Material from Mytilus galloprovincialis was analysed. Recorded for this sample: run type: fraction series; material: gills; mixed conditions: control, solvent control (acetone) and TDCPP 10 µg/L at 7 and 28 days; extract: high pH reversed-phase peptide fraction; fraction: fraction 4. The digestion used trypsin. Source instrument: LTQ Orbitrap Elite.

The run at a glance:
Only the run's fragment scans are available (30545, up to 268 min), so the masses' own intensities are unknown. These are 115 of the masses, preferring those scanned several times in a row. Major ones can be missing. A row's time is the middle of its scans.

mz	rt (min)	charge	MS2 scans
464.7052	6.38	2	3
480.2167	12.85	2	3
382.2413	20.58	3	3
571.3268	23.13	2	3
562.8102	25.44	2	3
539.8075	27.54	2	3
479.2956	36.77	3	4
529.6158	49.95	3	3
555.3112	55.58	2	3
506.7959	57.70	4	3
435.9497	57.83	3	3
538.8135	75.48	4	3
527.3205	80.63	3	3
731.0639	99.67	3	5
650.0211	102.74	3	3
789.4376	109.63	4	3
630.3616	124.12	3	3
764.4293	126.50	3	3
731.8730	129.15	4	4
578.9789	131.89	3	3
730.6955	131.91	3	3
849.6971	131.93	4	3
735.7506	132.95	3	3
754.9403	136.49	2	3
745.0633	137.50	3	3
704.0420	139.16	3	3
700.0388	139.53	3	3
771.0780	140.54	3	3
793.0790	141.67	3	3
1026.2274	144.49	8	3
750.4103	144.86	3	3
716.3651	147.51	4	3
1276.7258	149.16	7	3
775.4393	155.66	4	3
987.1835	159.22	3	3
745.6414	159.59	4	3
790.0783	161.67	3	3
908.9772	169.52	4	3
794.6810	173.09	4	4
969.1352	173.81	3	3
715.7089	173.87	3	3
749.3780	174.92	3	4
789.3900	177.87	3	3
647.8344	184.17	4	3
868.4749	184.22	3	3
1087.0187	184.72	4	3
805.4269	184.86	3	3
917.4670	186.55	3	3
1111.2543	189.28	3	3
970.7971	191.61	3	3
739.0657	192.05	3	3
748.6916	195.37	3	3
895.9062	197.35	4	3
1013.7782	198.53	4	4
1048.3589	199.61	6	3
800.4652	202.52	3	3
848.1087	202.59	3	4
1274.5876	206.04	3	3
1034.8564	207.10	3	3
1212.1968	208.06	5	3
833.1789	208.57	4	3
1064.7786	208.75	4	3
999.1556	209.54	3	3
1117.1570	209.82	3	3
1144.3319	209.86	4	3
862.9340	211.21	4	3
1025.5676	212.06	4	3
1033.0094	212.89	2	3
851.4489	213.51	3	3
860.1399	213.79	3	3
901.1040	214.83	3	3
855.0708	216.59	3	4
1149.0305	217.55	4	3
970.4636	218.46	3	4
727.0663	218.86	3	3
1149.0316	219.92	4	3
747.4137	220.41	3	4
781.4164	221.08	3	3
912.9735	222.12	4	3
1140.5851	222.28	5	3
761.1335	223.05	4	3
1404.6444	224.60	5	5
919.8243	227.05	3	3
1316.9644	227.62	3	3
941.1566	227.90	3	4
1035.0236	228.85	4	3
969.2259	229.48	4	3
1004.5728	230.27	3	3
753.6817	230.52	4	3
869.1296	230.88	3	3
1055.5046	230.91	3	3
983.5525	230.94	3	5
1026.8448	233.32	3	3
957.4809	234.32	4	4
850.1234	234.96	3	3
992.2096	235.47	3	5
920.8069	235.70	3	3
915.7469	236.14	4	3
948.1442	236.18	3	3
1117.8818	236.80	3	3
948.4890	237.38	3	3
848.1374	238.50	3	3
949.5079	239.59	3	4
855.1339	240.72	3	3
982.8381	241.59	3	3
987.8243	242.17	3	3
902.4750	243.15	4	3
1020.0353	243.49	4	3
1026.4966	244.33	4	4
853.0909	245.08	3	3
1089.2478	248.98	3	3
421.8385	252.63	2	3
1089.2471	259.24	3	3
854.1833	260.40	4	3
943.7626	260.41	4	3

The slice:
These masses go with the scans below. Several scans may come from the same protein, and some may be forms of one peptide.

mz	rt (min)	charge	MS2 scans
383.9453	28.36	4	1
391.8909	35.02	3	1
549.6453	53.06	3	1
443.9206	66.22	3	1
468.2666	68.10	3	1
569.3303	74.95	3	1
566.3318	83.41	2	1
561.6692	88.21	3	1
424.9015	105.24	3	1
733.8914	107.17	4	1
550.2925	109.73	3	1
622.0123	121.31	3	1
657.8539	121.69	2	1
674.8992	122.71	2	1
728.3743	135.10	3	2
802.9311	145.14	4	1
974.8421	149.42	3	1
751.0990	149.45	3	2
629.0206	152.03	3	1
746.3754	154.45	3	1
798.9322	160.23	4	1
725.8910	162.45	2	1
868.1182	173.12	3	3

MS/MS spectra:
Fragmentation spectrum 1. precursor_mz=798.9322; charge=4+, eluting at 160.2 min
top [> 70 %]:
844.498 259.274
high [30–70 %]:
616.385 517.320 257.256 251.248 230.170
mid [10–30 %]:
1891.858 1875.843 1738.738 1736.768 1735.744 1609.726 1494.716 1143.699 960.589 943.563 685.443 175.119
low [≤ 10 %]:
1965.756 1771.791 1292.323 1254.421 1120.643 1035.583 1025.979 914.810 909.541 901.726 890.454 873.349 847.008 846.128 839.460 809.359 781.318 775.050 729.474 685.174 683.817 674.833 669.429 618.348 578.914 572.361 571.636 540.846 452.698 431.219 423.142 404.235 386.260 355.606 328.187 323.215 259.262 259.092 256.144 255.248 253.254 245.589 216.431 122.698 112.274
Annotated peaks: y1 = 175.119, whole tag = 230.170, internal VLD = 328.187, b2 = 404.235, b3 = 517.320, internal DVK(+229.16) = 572.361, b4 = 616.385, internal MK(+229.16)E = 618.348, internal LDVK(+229.16) = 685.443, b5 = 729.474, b6 = 844.498, b7 = 943.563, y10 = 1494.716, y13-NH3 = 1875.843
Candidate: (+229.16)-SSIVLDVK(+229.16)PWDDETDMK(+229.16)ELER, probable, 90%

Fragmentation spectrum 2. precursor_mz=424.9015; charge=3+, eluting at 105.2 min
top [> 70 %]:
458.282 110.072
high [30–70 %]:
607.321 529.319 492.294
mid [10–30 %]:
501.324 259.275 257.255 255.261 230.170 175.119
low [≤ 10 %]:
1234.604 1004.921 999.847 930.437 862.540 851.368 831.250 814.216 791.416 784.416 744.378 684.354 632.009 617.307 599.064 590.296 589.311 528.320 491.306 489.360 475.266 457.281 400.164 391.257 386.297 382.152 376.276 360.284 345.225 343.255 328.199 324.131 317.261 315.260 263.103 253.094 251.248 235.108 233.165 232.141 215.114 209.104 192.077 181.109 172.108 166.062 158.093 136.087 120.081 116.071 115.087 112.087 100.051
Annotated peaks: Imm-H = 110.072, Imm-R-NH3 = 112.087, Imm-F = 120.081, y1-NH3 = 158.093, y1 = 175.119, internal AH-CO = 181.109, internal AH = 209.104, y2-NH3 = 215.114, whole tag = 230.170, y2 = 232.141, internal DF-CO = 235.108, internal HD = 253.094, internal DF = 263.103, a1 = 315.260, internal DAH = 324.131, y3-NH3 = 328.199, b1 = 343.255, y3 = 345.225, internal HDF = 400.164, b2 = 458.282, y4-NH3 = 475.266, y4 = 492.294, a3 = 501.324, b3 = 529.319, y5-H2O = 589.311, y5-NH3 = 590.296, y5 = 607.321, y6 = 744.378, y8 = 930.437
Candidate: (+229.16)-LDAHDFIGR, confident, 99%

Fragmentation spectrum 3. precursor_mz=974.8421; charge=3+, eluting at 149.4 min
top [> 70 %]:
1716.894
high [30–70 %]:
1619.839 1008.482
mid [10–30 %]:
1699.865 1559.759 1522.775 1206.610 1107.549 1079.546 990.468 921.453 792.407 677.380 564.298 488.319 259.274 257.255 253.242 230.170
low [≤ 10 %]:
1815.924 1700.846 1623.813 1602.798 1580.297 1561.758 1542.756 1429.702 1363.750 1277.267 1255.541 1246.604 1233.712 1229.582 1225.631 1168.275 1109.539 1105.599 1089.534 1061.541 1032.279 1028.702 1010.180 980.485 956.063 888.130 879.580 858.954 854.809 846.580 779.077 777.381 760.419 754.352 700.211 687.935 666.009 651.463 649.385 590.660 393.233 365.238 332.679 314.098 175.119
Annotated peaks: y1 = 175.119, whole tag = 230.170, a1 = 365.238, b1 = 393.233, y4 = 488.319, b3 = 564.298, a4 = 649.385, b4 = 677.380, internal EC(+57.02)LK(+229.16) = 760.419, b5 = 792.407, y12++ = 858.954, b6 = 921.453, a7 = 980.485, b7-H2O = 990.468, b7 = 1008.482, b8-H2O = 1089.534, b8 = 1107.549, b9 = 1206.610, y8 = 1233.712, b12-H2O = 1542.756, y11 = 1619.839, y12-NH3 = 1699.865, y12 = 1716.894
Candidate: (+229.16)-YGNIDESVVPPC(+57.02)EC(+57.02)LK(+229.16)DTVIR, confident, 99%

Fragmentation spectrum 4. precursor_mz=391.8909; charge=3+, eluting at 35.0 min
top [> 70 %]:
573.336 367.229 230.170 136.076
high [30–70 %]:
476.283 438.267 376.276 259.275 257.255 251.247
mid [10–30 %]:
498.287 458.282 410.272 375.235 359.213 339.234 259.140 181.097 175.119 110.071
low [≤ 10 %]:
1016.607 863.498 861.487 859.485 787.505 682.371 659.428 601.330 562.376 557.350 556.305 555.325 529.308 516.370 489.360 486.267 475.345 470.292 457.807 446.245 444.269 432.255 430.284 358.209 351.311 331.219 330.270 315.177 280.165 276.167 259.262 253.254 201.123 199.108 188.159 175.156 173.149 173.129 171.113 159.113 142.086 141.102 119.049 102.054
Annotated peaks: Imm-H = 110.071, Imm-Y = 136.076, internal PT-CO = 171.113, internal TV-CO = 173.129, y1 = 175.119, internal PT-H2O = 181.097, internal PT = 199.108, internal TV = 201.123, whole tag = 230.170, y2-NH3 = 259.140, y2 = 276.167, a1 = 339.234, y3-NH3 = 358.209, b1 = 367.229, y3 = 375.235, a2 = 410.272, b2 = 438.267, y4 = 476.283, y5-H2O = 555.325, y5-NH3 = 556.305, y5 = 573.336, b3 = 601.330
Candidate: (+229.16)-HAYPTVTR, confident, 99%

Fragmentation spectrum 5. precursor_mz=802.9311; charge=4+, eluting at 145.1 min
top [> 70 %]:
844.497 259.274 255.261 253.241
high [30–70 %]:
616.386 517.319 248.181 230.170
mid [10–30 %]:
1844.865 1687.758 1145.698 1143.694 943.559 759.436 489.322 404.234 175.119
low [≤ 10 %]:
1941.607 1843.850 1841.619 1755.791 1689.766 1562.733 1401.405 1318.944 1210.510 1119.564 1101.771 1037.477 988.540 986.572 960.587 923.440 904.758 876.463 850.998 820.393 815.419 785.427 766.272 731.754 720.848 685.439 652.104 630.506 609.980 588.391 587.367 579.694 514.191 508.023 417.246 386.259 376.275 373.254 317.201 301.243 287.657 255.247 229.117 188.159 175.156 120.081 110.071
Relative to scan 1, this peptide measures about 16.00 Da heavier. The peaks in common include that scan's b2, b3, b4, b6, b7 and y1.
Annotated peaks: y1 = 175.119, whole tag = 230.170, b1 = 317.201, b2 = 404.234, y3 = 417.246, a3 = 489.322, internal PWDD = 514.191, b3 = 517.319, a4 = 588.391, b4 = 616.386, internal LDVK(+229.16) = 685.439, b6 = 844.497, b7 = 943.559
Candidate: (+229.16)-SSIVLDVK(+229.16)PWDDETDM(+15.99)K(+229.16)ELER, probable, 90%

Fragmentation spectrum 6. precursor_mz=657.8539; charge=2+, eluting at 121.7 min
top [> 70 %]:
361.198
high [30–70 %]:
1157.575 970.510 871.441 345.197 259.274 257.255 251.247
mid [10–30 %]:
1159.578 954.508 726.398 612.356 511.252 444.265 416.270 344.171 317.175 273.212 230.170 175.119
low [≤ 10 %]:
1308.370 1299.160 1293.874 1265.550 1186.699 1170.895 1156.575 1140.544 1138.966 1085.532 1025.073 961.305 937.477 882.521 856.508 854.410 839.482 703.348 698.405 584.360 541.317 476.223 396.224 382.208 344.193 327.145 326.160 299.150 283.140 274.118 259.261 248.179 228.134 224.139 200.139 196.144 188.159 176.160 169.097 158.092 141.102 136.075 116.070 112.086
Annotated peaks: Imm-R-NH3 = 112.086, internal PA-CO = 141.102, y1-NH3 = 158.092, internal PA = 169.097, y1 = 175.119, internal NL-CO = 200.139, internal NL = 228.134, whole tag = 230.170, internal PAN = 283.140, y2-NH3 = 344.171, b1 = 345.197, y2 = 361.198, internal VPAN = 382.208, internal PANL = 396.224, a2 = 416.270, b2 = 444.265, y3 = 476.223, internal PANLD = 511.252, b3 = 541.317, a4 = 584.360, b4 = 612.356, a5 = 698.405, y5 = 703.348, b5 = 726.398, b6 = 839.482, y7-NH3 = 854.410, y7 = 871.441, b7-NH3 = 937.477, b7 = 954.508, y8 = 970.510
Candidate: (+229.16)-DVPANLDWR, confident, 99%

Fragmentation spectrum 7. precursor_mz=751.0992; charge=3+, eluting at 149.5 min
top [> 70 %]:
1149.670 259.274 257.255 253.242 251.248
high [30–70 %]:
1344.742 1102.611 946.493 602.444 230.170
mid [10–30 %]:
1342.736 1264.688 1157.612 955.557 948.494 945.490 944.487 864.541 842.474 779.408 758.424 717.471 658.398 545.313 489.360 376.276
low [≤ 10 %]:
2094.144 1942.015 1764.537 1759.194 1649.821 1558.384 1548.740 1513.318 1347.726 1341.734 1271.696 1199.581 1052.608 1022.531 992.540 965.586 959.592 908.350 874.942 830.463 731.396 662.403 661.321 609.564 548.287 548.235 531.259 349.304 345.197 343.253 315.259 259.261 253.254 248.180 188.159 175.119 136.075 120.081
Annotated peaks: Imm-F = 120.081, whole tag = 230.170, b1 = 345.197, y1 = 376.276, y2 = 489.360, b3 = 531.259, internal PSTFD = 548.235, y3 = 602.444, internal PSTFDL = 661.321, y4 = 717.471, y5 = 864.541, y6 = 965.586, y7 = 1052.608, b6 = 1102.611, y8 = 1149.670, y9 = 1264.688, b11 = 1649.821
Candidate: (+229.16)-DGEK(+229.16)VDPSTFDLLK(+229.16), confident, 99%

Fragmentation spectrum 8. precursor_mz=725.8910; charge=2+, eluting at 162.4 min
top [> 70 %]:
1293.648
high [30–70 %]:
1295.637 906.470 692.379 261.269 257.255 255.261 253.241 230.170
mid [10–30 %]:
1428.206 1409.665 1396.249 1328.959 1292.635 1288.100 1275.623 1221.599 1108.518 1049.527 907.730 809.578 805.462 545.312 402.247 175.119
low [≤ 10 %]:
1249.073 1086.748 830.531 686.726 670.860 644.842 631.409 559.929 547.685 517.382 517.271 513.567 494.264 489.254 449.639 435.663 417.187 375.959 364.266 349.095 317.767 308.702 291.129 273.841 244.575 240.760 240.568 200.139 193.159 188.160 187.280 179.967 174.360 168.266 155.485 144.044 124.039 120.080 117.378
Annotated peaks: Imm-F = 120.080, y1 = 175.119, whole tag = 230.170, y3 = 402.247, y4 = 517.271, b3 = 545.312, b4 = 692.379, b5 = 805.462, y7 = 906.470, b7 = 1049.527, y9 = 1108.518
Candidate: (+229.16)-LSDFLEDNIR, confident, 99%

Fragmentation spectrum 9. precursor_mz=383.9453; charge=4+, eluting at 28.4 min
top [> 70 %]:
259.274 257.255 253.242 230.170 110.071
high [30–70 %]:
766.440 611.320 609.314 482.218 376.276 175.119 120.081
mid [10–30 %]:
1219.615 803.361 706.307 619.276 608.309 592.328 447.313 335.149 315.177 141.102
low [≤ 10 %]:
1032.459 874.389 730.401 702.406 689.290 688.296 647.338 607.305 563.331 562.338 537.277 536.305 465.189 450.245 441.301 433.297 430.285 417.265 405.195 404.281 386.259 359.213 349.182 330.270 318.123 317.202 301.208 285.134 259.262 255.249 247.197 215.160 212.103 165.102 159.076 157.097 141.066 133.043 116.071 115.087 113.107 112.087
Annotated peaks: Imm-H = 110.071, Imm-R-NH3 = 112.087, Imm-F = 120.081, Imm-C(cam) = 133.043, y1 = 175.119, whole tag = 230.170, y2-NH3 = 318.123, y2 = 335.149, y3-NH3 = 465.189, y3 = 482.218, y4 = 619.276, y5-H2O = 688.296, a5 = 702.406, y5 = 706.307, b5 = 730.401, y6 = 803.361, y9 = 1032.459
Candidate: (+229.16)-RN(+0.98)GTAPSHFC(+57.02)R, confident, 98%

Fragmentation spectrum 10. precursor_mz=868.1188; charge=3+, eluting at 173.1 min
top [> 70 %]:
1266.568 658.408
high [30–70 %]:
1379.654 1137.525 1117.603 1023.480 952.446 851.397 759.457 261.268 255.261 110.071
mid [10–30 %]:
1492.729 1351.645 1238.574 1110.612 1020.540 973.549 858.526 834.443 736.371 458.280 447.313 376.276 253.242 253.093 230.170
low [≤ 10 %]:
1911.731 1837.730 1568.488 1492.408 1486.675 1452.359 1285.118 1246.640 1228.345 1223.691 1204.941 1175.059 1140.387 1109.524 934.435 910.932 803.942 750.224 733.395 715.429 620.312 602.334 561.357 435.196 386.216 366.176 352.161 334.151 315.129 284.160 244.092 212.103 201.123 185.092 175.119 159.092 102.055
Annotated peaks: Imm-E = 102.055, Imm-H = 110.071, internal VT = 201.123, internal PN = 212.103, whole tag = 230.170, internal NE = 244.092, internal HD = 253.093, internal ANE = 315.129, internal HDV = 352.161, internal LHD = 366.176, y1 = 376.276, y2 = 447.313, b2 = 458.280, y3 = 561.357, y4 = 658.408, b4 = 736.371, y5 = 759.457, b5 = 851.397, y6 = 858.526, b6-H2O = 934.435, b6 = 952.446, y7 = 973.549, b7 = 1023.480, a8 = 1109.524, y8 = 1110.612, b8 = 1137.525, y9 = 1223.691, a9 = 1238.574, b9 = 1266.568, b10 = 1379.654, b11 = 1492.729
Candidate: (+229.16)-LDYDDTANELLHDVTPNAK(+229.16), confident, 99%

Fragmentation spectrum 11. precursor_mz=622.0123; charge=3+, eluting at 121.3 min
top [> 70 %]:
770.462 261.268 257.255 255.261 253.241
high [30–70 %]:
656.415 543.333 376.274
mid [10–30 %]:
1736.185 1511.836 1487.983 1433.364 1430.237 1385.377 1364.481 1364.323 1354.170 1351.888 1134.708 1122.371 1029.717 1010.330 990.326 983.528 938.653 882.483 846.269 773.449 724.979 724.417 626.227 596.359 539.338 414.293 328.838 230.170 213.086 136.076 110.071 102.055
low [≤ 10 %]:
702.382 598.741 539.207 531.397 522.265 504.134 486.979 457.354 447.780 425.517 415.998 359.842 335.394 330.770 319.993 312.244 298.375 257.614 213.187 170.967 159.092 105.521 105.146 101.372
Annotated peaks: Imm-E = 102.055, Imm-Y = 136.076, whole tag = 230.170, y1 = 376.274, b2 = 414.293, y2 = 539.338, b3 = 543.333, y3 = 596.359, b4 = 656.415, y4 = 724.417, b5 = 770.462, y6 = 882.483
Candidate: (+229.16)-AIELNPDSAQGYK(+229.16), confident, 99%

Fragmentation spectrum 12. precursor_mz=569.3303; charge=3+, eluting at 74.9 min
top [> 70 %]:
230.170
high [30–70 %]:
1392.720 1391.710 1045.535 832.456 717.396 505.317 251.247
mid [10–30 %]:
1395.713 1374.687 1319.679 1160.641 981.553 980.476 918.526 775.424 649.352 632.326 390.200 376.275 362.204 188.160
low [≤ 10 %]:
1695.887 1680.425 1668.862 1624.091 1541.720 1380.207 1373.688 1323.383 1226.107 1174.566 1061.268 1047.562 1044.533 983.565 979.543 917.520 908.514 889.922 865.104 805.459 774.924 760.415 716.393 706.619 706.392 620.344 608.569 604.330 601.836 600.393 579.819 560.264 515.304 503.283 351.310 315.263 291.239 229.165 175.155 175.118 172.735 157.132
Annotated peaks: whole tag = 230.170, a1 = 362.204, y1 = 376.275, b1 = 390.200, b2 = 503.283, y2 = 505.317, internal LEK(+229.16) = 600.393, a3 = 604.330, y3 = 620.344, b3 = 632.326, y4 = 717.396
Candidate: (+229.16)-C(+57.02)LEK(+229.16)PDEK(+229.16), confident, 99%

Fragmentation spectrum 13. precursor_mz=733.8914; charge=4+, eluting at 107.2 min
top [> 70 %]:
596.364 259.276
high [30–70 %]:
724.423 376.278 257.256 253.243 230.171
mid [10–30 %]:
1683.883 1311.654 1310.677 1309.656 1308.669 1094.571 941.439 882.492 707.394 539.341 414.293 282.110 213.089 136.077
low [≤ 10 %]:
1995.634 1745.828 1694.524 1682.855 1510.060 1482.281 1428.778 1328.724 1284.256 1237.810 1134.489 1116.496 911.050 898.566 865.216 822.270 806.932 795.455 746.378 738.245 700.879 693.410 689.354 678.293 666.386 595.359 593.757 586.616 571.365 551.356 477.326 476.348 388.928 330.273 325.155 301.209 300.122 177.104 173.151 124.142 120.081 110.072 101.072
Compared with scan 11, this peptide measures about 1068.52 Da heavier. Shared peaks include scan 11's b2, y1, y2, y3, y4 and y6.
Annotated peaks: Imm-Q = 101.072, Imm-H = 110.072, Imm-Y = 136.077, whole tag = 230.171, internal PDS-H2O = 282.110, internal PDS = 300.122, b1 = 301.209, y1 = 376.278, b2 = 414.293, y2 = 539.341, b3 = 551.356, y3 = 596.364, b4 = 666.386, y4-NH3 = 707.394, y4 = 724.423, y5 = 795.455, y6 = 882.492, b6 = 941.439, y8 = 1094.571
Candidate: (+229.16)-AIHDC(+57.02)DK(+229.16)AIELNPDSAQGYK(+229.16), confident, 99%

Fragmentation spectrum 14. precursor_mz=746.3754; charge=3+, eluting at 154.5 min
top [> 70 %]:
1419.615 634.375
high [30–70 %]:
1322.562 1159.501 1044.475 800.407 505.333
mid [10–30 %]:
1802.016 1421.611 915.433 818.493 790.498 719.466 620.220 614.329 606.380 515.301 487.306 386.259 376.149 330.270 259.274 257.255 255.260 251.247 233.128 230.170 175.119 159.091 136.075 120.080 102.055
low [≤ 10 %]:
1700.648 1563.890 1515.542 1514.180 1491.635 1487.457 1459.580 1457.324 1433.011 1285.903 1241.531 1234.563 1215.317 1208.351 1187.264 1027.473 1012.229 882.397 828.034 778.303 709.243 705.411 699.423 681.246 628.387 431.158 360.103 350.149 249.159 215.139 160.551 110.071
Annotated peaks: Imm-E = 102.055, Imm-F = 120.080, Imm-Y = 136.075, Imm-W = 159.091, y1 = 175.119, whole tag = 230.170, internal WY = 350.149, internal DED = 360.103, internal PYD = 376.149, internal EDW = 431.158, internal K(+229.16)E = 487.306, b2 = 505.333, a3 = 606.380, y4 = 614.329, internal PYDED = 620.220, b3 = 634.375, a5 = 790.498, y5 = 800.407, b5 = 818.493, y6 = 915.433, y7 = 1044.475, y8 = 1159.501, y9 = 1322.562, y10 = 1419.615
Candidate: FK(+229.16)ELAPYDEDWYYIR, confident, 98%

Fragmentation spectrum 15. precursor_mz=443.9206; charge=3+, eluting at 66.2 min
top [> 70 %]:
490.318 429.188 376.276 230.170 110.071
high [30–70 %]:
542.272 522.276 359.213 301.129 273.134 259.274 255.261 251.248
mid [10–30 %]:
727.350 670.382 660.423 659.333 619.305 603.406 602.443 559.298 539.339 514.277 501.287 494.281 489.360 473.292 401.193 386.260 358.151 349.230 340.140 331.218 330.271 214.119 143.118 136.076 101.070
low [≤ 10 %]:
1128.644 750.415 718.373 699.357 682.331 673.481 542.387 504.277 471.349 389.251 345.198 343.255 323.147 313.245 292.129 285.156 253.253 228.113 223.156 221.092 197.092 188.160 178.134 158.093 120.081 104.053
Annotated peaks: Imm-Q = 101.070, Imm-H = 110.071, Imm-Y = 136.076, internal YG = 221.092, whole tag = 230.170, a2 = 273.134, internal GLN = 285.156, internal YGA = 292.129, b2 = 301.129, b3-H2O = 340.140, b3 = 358.151, y1 = 376.276, a4 = 401.193, b4 = 429.188, y2-NH3 = 473.292, y2 = 490.318, a5 = 514.277, b5 = 542.272, y3 = 603.406, y4 = 660.423, a7 = 699.357, b7 = 727.350
Candidate: HYGALQGLNK(+229.16), confident, 99%

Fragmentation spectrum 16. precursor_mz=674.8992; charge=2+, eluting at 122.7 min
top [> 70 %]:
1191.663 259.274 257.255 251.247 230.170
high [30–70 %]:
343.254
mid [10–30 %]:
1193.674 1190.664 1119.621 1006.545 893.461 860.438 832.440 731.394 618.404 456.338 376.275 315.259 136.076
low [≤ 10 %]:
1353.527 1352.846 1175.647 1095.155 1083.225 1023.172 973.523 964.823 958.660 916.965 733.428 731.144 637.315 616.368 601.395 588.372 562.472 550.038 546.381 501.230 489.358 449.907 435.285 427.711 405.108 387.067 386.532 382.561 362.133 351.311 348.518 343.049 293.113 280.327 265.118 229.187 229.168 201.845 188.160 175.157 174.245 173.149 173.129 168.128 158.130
Annotated peaks: whole tag = 230.170, a1 = 315.259, b1 = 343.254, y1 = 376.275, internal C(+57.02)DE = 405.108, b2 = 456.338, y2 = 489.358, a3 = 588.372, b3 = 616.368, y3 = 618.404, b4 = 731.394, y4 = 733.428, a5 = 832.440, b5 = 860.438, y5 = 893.461, b6 = 973.523, y6 = 1006.545
Candidate: (+229.16)-LIC(+57.02)DELK(+229.16), confident, 98%

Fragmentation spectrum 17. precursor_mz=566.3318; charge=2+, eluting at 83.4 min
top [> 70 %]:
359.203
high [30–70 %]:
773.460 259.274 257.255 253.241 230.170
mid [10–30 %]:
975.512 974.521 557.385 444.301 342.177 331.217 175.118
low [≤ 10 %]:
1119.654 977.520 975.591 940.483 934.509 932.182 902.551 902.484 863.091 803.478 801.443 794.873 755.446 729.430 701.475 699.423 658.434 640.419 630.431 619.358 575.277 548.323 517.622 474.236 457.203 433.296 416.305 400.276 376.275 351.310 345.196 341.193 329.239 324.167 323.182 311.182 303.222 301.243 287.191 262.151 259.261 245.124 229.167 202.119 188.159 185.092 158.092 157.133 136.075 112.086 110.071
Annotated peaks: Imm-R-NH3 = 112.086, y1-NH3 = 158.092, y1 = 175.118, internal PS = 185.092, whole tag = 230.170, y2-NH3 = 245.124, y2 = 262.151, a1 = 303.222, b1 = 331.217, y3-H2O = 341.193, y3-NH3 = 342.177, y3 = 359.203, a2 = 416.305, b2 = 444.301, y4-NH3 = 457.203, b3 = 557.385, y5 = 575.277, b4-H2O = 640.419, b4 = 658.434, b5-H2O = 755.446, b5 = 773.460, y7 = 801.443
Candidate: (+229.16)-TLLTDPSR, confident, 99%

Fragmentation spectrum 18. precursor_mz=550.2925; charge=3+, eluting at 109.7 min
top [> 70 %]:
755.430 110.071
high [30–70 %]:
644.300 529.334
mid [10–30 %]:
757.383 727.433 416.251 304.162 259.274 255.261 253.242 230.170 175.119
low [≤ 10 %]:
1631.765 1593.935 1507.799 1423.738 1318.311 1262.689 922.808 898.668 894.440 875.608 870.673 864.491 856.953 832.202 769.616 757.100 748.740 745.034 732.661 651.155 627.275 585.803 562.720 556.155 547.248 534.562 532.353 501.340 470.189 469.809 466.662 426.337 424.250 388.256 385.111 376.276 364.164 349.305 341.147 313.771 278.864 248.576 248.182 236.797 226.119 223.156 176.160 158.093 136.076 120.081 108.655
Annotated peaks: Imm-H = 110.071, y1-NH3 = 158.093, y1 = 175.119, internal PQ = 226.119, whole tag = 230.170, y2 = 304.162, internal PQD = 341.147, internal PEH = 364.164, a1 = 388.256, b1 = 416.251, internal PQDE = 470.189, a2 = 501.340, b2 = 529.334, y4 = 547.248, y5-NH3 = 627.275, y5 = 644.300, a4 = 727.433, b4 = 755.430, y6 = 757.383, y7 = 894.440
Candidate: (+229.16)-WLPEHLPQDER, confident, 99%

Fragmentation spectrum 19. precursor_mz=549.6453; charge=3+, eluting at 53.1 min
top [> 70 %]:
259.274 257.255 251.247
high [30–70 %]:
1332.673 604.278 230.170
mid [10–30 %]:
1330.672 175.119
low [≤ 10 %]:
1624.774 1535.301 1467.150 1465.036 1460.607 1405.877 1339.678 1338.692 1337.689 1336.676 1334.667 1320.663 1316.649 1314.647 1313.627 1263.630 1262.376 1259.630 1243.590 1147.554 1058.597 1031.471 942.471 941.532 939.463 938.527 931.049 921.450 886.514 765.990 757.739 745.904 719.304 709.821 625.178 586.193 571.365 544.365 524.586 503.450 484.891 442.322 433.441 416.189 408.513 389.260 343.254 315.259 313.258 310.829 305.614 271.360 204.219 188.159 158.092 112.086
Annotated peaks: Imm-R-NH3 = 112.086, y1-NH3 = 158.092, y1 = 175.119, whole tag = 230.170, a1 = 315.259, b1 = 343.254, y4-NH3 = 416.189, b2 = 442.322, b3 = 571.365, y6 = 604.278, y7 = 719.304
Candidate: (+229.16)-LVEK(+229.16)DGNNSGR, probable, 90%

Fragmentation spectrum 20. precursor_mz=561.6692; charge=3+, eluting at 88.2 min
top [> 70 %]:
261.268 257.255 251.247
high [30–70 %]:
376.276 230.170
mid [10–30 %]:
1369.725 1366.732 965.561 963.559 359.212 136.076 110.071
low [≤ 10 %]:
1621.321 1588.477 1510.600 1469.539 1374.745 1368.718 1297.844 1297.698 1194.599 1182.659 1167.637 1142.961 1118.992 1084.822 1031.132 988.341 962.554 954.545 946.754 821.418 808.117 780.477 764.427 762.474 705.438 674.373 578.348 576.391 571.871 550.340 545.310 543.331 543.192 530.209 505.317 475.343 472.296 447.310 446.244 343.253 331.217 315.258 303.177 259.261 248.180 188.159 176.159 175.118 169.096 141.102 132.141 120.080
Annotated peaks: Imm-F = 120.080, whole tag = 230.170, a1 = 331.217, b1 = 359.212, y1 = 376.276, b2 = 446.244, b3 = 545.310, b4-H2O = 674.373, b5 = 821.418
Candidate: (+229.16)-ESVFEEK(+229.16)K(+229.16), possible, 60%

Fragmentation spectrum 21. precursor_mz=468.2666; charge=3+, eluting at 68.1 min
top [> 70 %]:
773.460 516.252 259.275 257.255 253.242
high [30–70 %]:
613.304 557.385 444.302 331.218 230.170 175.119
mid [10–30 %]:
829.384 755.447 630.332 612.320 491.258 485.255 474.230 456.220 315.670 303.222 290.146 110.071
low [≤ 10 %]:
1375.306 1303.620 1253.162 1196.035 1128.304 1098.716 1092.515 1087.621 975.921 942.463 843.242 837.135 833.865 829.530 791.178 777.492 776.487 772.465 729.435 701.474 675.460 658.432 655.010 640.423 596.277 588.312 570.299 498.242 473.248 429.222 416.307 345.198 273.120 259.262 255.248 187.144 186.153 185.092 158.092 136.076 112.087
Against scan 17, this peptide measures about 271.13 Da heavier. The peaks in common include that scan's b1, b2, b3, b4, b5 and y1. Shifted by that mass: scan 17's y3 to 630.332 (y5 here).
Annotated peaks: Imm-R-NH3 = 112.087, y1-NH3 = 158.092, y1 = 175.119, internal PS = 185.092, whole tag = 230.170, y2-NH3 = 273.120, y2 = 290.146, a1 = 303.222, y5++ = 315.670, b1 = 331.218, a2 = 416.307, y3-NH3 = 429.222, b2 = 444.302, internal DPSR = 456.220, y4-NH3 = 516.252, b3 = 557.385, y5-H2O = 612.320, y5-NH3 = 613.304, y5 = 630.332, b4-H2O = 640.423, b4 = 658.432, b5-H2O = 755.447, b5 = 773.460, y7-NH3 = 829.384, y8-NH3 = 942.463
Candidate: (+229.16)-TLLTDPSRDR, confident, 99%

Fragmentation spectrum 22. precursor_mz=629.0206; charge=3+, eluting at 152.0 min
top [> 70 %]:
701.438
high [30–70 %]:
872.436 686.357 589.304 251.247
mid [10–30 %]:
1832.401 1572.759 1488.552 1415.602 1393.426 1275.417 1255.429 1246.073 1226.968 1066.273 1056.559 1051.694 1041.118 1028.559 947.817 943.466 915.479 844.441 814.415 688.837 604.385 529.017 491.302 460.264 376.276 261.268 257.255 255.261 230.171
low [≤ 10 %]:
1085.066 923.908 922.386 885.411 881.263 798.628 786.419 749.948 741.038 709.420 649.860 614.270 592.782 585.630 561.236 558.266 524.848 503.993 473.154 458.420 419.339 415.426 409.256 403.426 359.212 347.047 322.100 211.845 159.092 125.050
Annotated peaks: Imm-W = 159.092, whole tag = 230.171, b1 = 359.212, y1 = 376.276, b2 = 460.264, y2 = 491.302, b3 = 589.304, y3 = 604.385, b4 = 686.357, y4 = 701.438, a5 = 844.441, b5 = 872.436, a6 = 915.479, b6 = 943.466, a7 = 1028.559, b7 = 1056.559
Candidate: (+229.16)-ETEPWAIQPLDK(+229.16), confident, 99%

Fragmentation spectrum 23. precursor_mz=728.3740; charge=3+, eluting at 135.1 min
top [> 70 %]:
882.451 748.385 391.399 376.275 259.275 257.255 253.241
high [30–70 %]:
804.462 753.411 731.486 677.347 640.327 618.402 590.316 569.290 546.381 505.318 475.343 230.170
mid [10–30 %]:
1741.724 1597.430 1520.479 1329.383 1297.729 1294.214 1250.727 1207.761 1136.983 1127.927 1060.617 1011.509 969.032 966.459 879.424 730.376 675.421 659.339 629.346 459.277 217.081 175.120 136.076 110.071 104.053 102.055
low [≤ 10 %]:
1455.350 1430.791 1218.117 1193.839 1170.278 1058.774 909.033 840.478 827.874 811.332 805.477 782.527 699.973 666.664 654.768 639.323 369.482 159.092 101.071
Annotated peaks: Imm-E = 102.055, Imm-M = 104.053, whole tag = 230.170, y1 = 376.275, b3 = 459.277, y2 = 475.343, y3 = 546.381, b4 = 590.316, b5-H2O = 659.339, y4 = 675.421, b5 = 677.347, b6-H2O = 730.376, b6 = 748.385, y5 = 804.462, b7 = 879.424, b8 = 966.459
Candidate: (+229.16)-SAAMSAMSEGNLEEAVK(+229.16), confident, 99%

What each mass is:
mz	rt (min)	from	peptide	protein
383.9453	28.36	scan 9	(+229.16)-RN(+0.98)GTAPSHFC(+57.02)R	Small ribosomal subunit protein eS19 (A0A8B6HL62)
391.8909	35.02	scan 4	(+229.16)-HAYPTVTR	Uncharacterized protein (A0A8B6C9C6)
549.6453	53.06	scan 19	(+229.16)-LVEK(+229.16)DGNNSGR	Small ribosomal subunit protein eS19 (A0A8B6HL62)
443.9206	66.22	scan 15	HYGALQGLNK(+229.16)	phosphoglycerate mutase (2,3-diphosphoglycerate-dependent) (A0A8B6FA55)
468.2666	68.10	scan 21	(+229.16)-TLLTDPSRDR	Uncharacterized protein (A0A8B6D786)
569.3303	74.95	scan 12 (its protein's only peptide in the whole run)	(+229.16)-C(+57.02)LEK(+229.16)PDEK(+229.16)	Uncharacterized protein (A0A8B6BYY3) (rests on one peptide)
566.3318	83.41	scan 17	(+229.16)-TLLTDPSR	Uncharacterized protein (A0A8B6D786)
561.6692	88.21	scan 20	(+229.16)-ESVFEEK(+229.16)K(+229.16) (uncertain)	Ribosomal protein S6 kinase (A0A8B6C8G8), if the peptide is right
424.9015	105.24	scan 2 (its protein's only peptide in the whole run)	(+229.16)-LDAHDFIGR	C2 domain-containing protein (A0A8B6EX76) (rests on one peptide)
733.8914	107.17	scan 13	(+229.16)-AIHDC(+57.02)DK(+229.16)AIELNPDSAQGYK(+229.16)	Suppressor of tumorigenicity protein 13 (A0A8B6DGK3)
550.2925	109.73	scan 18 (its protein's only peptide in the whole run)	(+229.16)-WLPEHLPQDER	Acyl-CoA dehydrogenase family member 10 (A0A8B6GBP5) (rests on one peptide)
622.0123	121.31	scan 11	(+229.16)-AIELNPDSAQGYK(+229.16)	Suppressor of tumorigenicity protein 13 (A0A8B6DGK3)
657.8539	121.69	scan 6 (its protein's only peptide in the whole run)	(+229.16)-DVPANLDWR	Counting factor associated protein D (A0A8B6BSD4) (rests on one peptide)
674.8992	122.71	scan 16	(+229.16)-LIC(+57.02)DELK(+229.16)	Aspartyl aminopeptidase (A0A8B6CUP0)
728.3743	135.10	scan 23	(+229.16)-SAAMSAMSEGNLEEAVK(+229.16)	Suppressor of tumorigenicity protein 13 (A0A8B6DGK3)
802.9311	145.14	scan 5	(+229.16)-SSIVLDVK(+229.16)PWDDETDM(+15.99)K(+229.16)ELER	Elongation factor 1-delta (A0A8B6E013)
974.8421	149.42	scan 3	(+229.16)-YGNIDESVVPPC(+57.02)EC(+57.02)LK(+229.16)DTVIR	phosphoglycerate mutase (2,3-diphosphoglycerate-dependent) (A0A8B6FA55)
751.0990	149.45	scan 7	(+229.16)-DGEK(+229.16)VDPSTFDLLK(+229.16)	Ribosomal protein S6 kinase (A0A8B6C8G8)
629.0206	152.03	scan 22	(+229.16)-ETEPWAIQPLDK(+229.16)	Aspartyl aminopeptidase (A0A8B6CUP0)
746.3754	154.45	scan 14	FK(+229.16)ELAPYDEDWYYIR	Small ribosomal subunit protein eS19 (A0A8B6HL62)
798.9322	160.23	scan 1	(+229.16)-SSIVLDVK(+229.16)PWDDETDMK(+229.16)ELER	Elongation factor 1-delta (A0A8B6E013)
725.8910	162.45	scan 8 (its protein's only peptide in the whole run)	(+229.16)-LSDFLEDNIR	MACPF domain-containing protein (A0A8B6GXS6) (rests on one peptide)
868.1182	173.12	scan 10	(+229.16)-LDYDDTANELLHDVTPNAK(+229.16)	Suppressor of tumorigenicity protein 13 (A0A8B6DGK3)

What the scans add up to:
- Scans 3 and 15: 2 peptides of phosphoglycerate mutase (2,3-diphosphoglycerate-dependent) (MGAL_10B040287, A0A8B6FA55). These scans cover residues 91-100 and 140-160 of its 251 residues.
- Scans 9, 14 and 19: 3 peptides of Small ribosomal subunit protein eS19 (MGAL_10B044516, A0A8B6HL62). These scans cover residues 41-55, 83-93 and 111-121 of its 149 residues.
- Scans 10, 11, 13 and 23: 4 peptides of Suppressor of tumorigenicity protein 13 (MGAL_10B089954, A0A8B6DGK3). These scans cover residues 120-136, 168-187 and 212-230 of its 416 residues.
- Scans 16 and 22: 2 peptides of Aspartyl aminopeptidase (MGAL_10B022580, A0A8B6CUP0). These scans cover residues 56-67 and 229-235 of its 476 residues.
- Scans 17 and 21: 2 peptides of Uncharacterized protein (MGAL_10B077959, A0A8B6D786). These scans cover residues 31-40 of its 169 residues.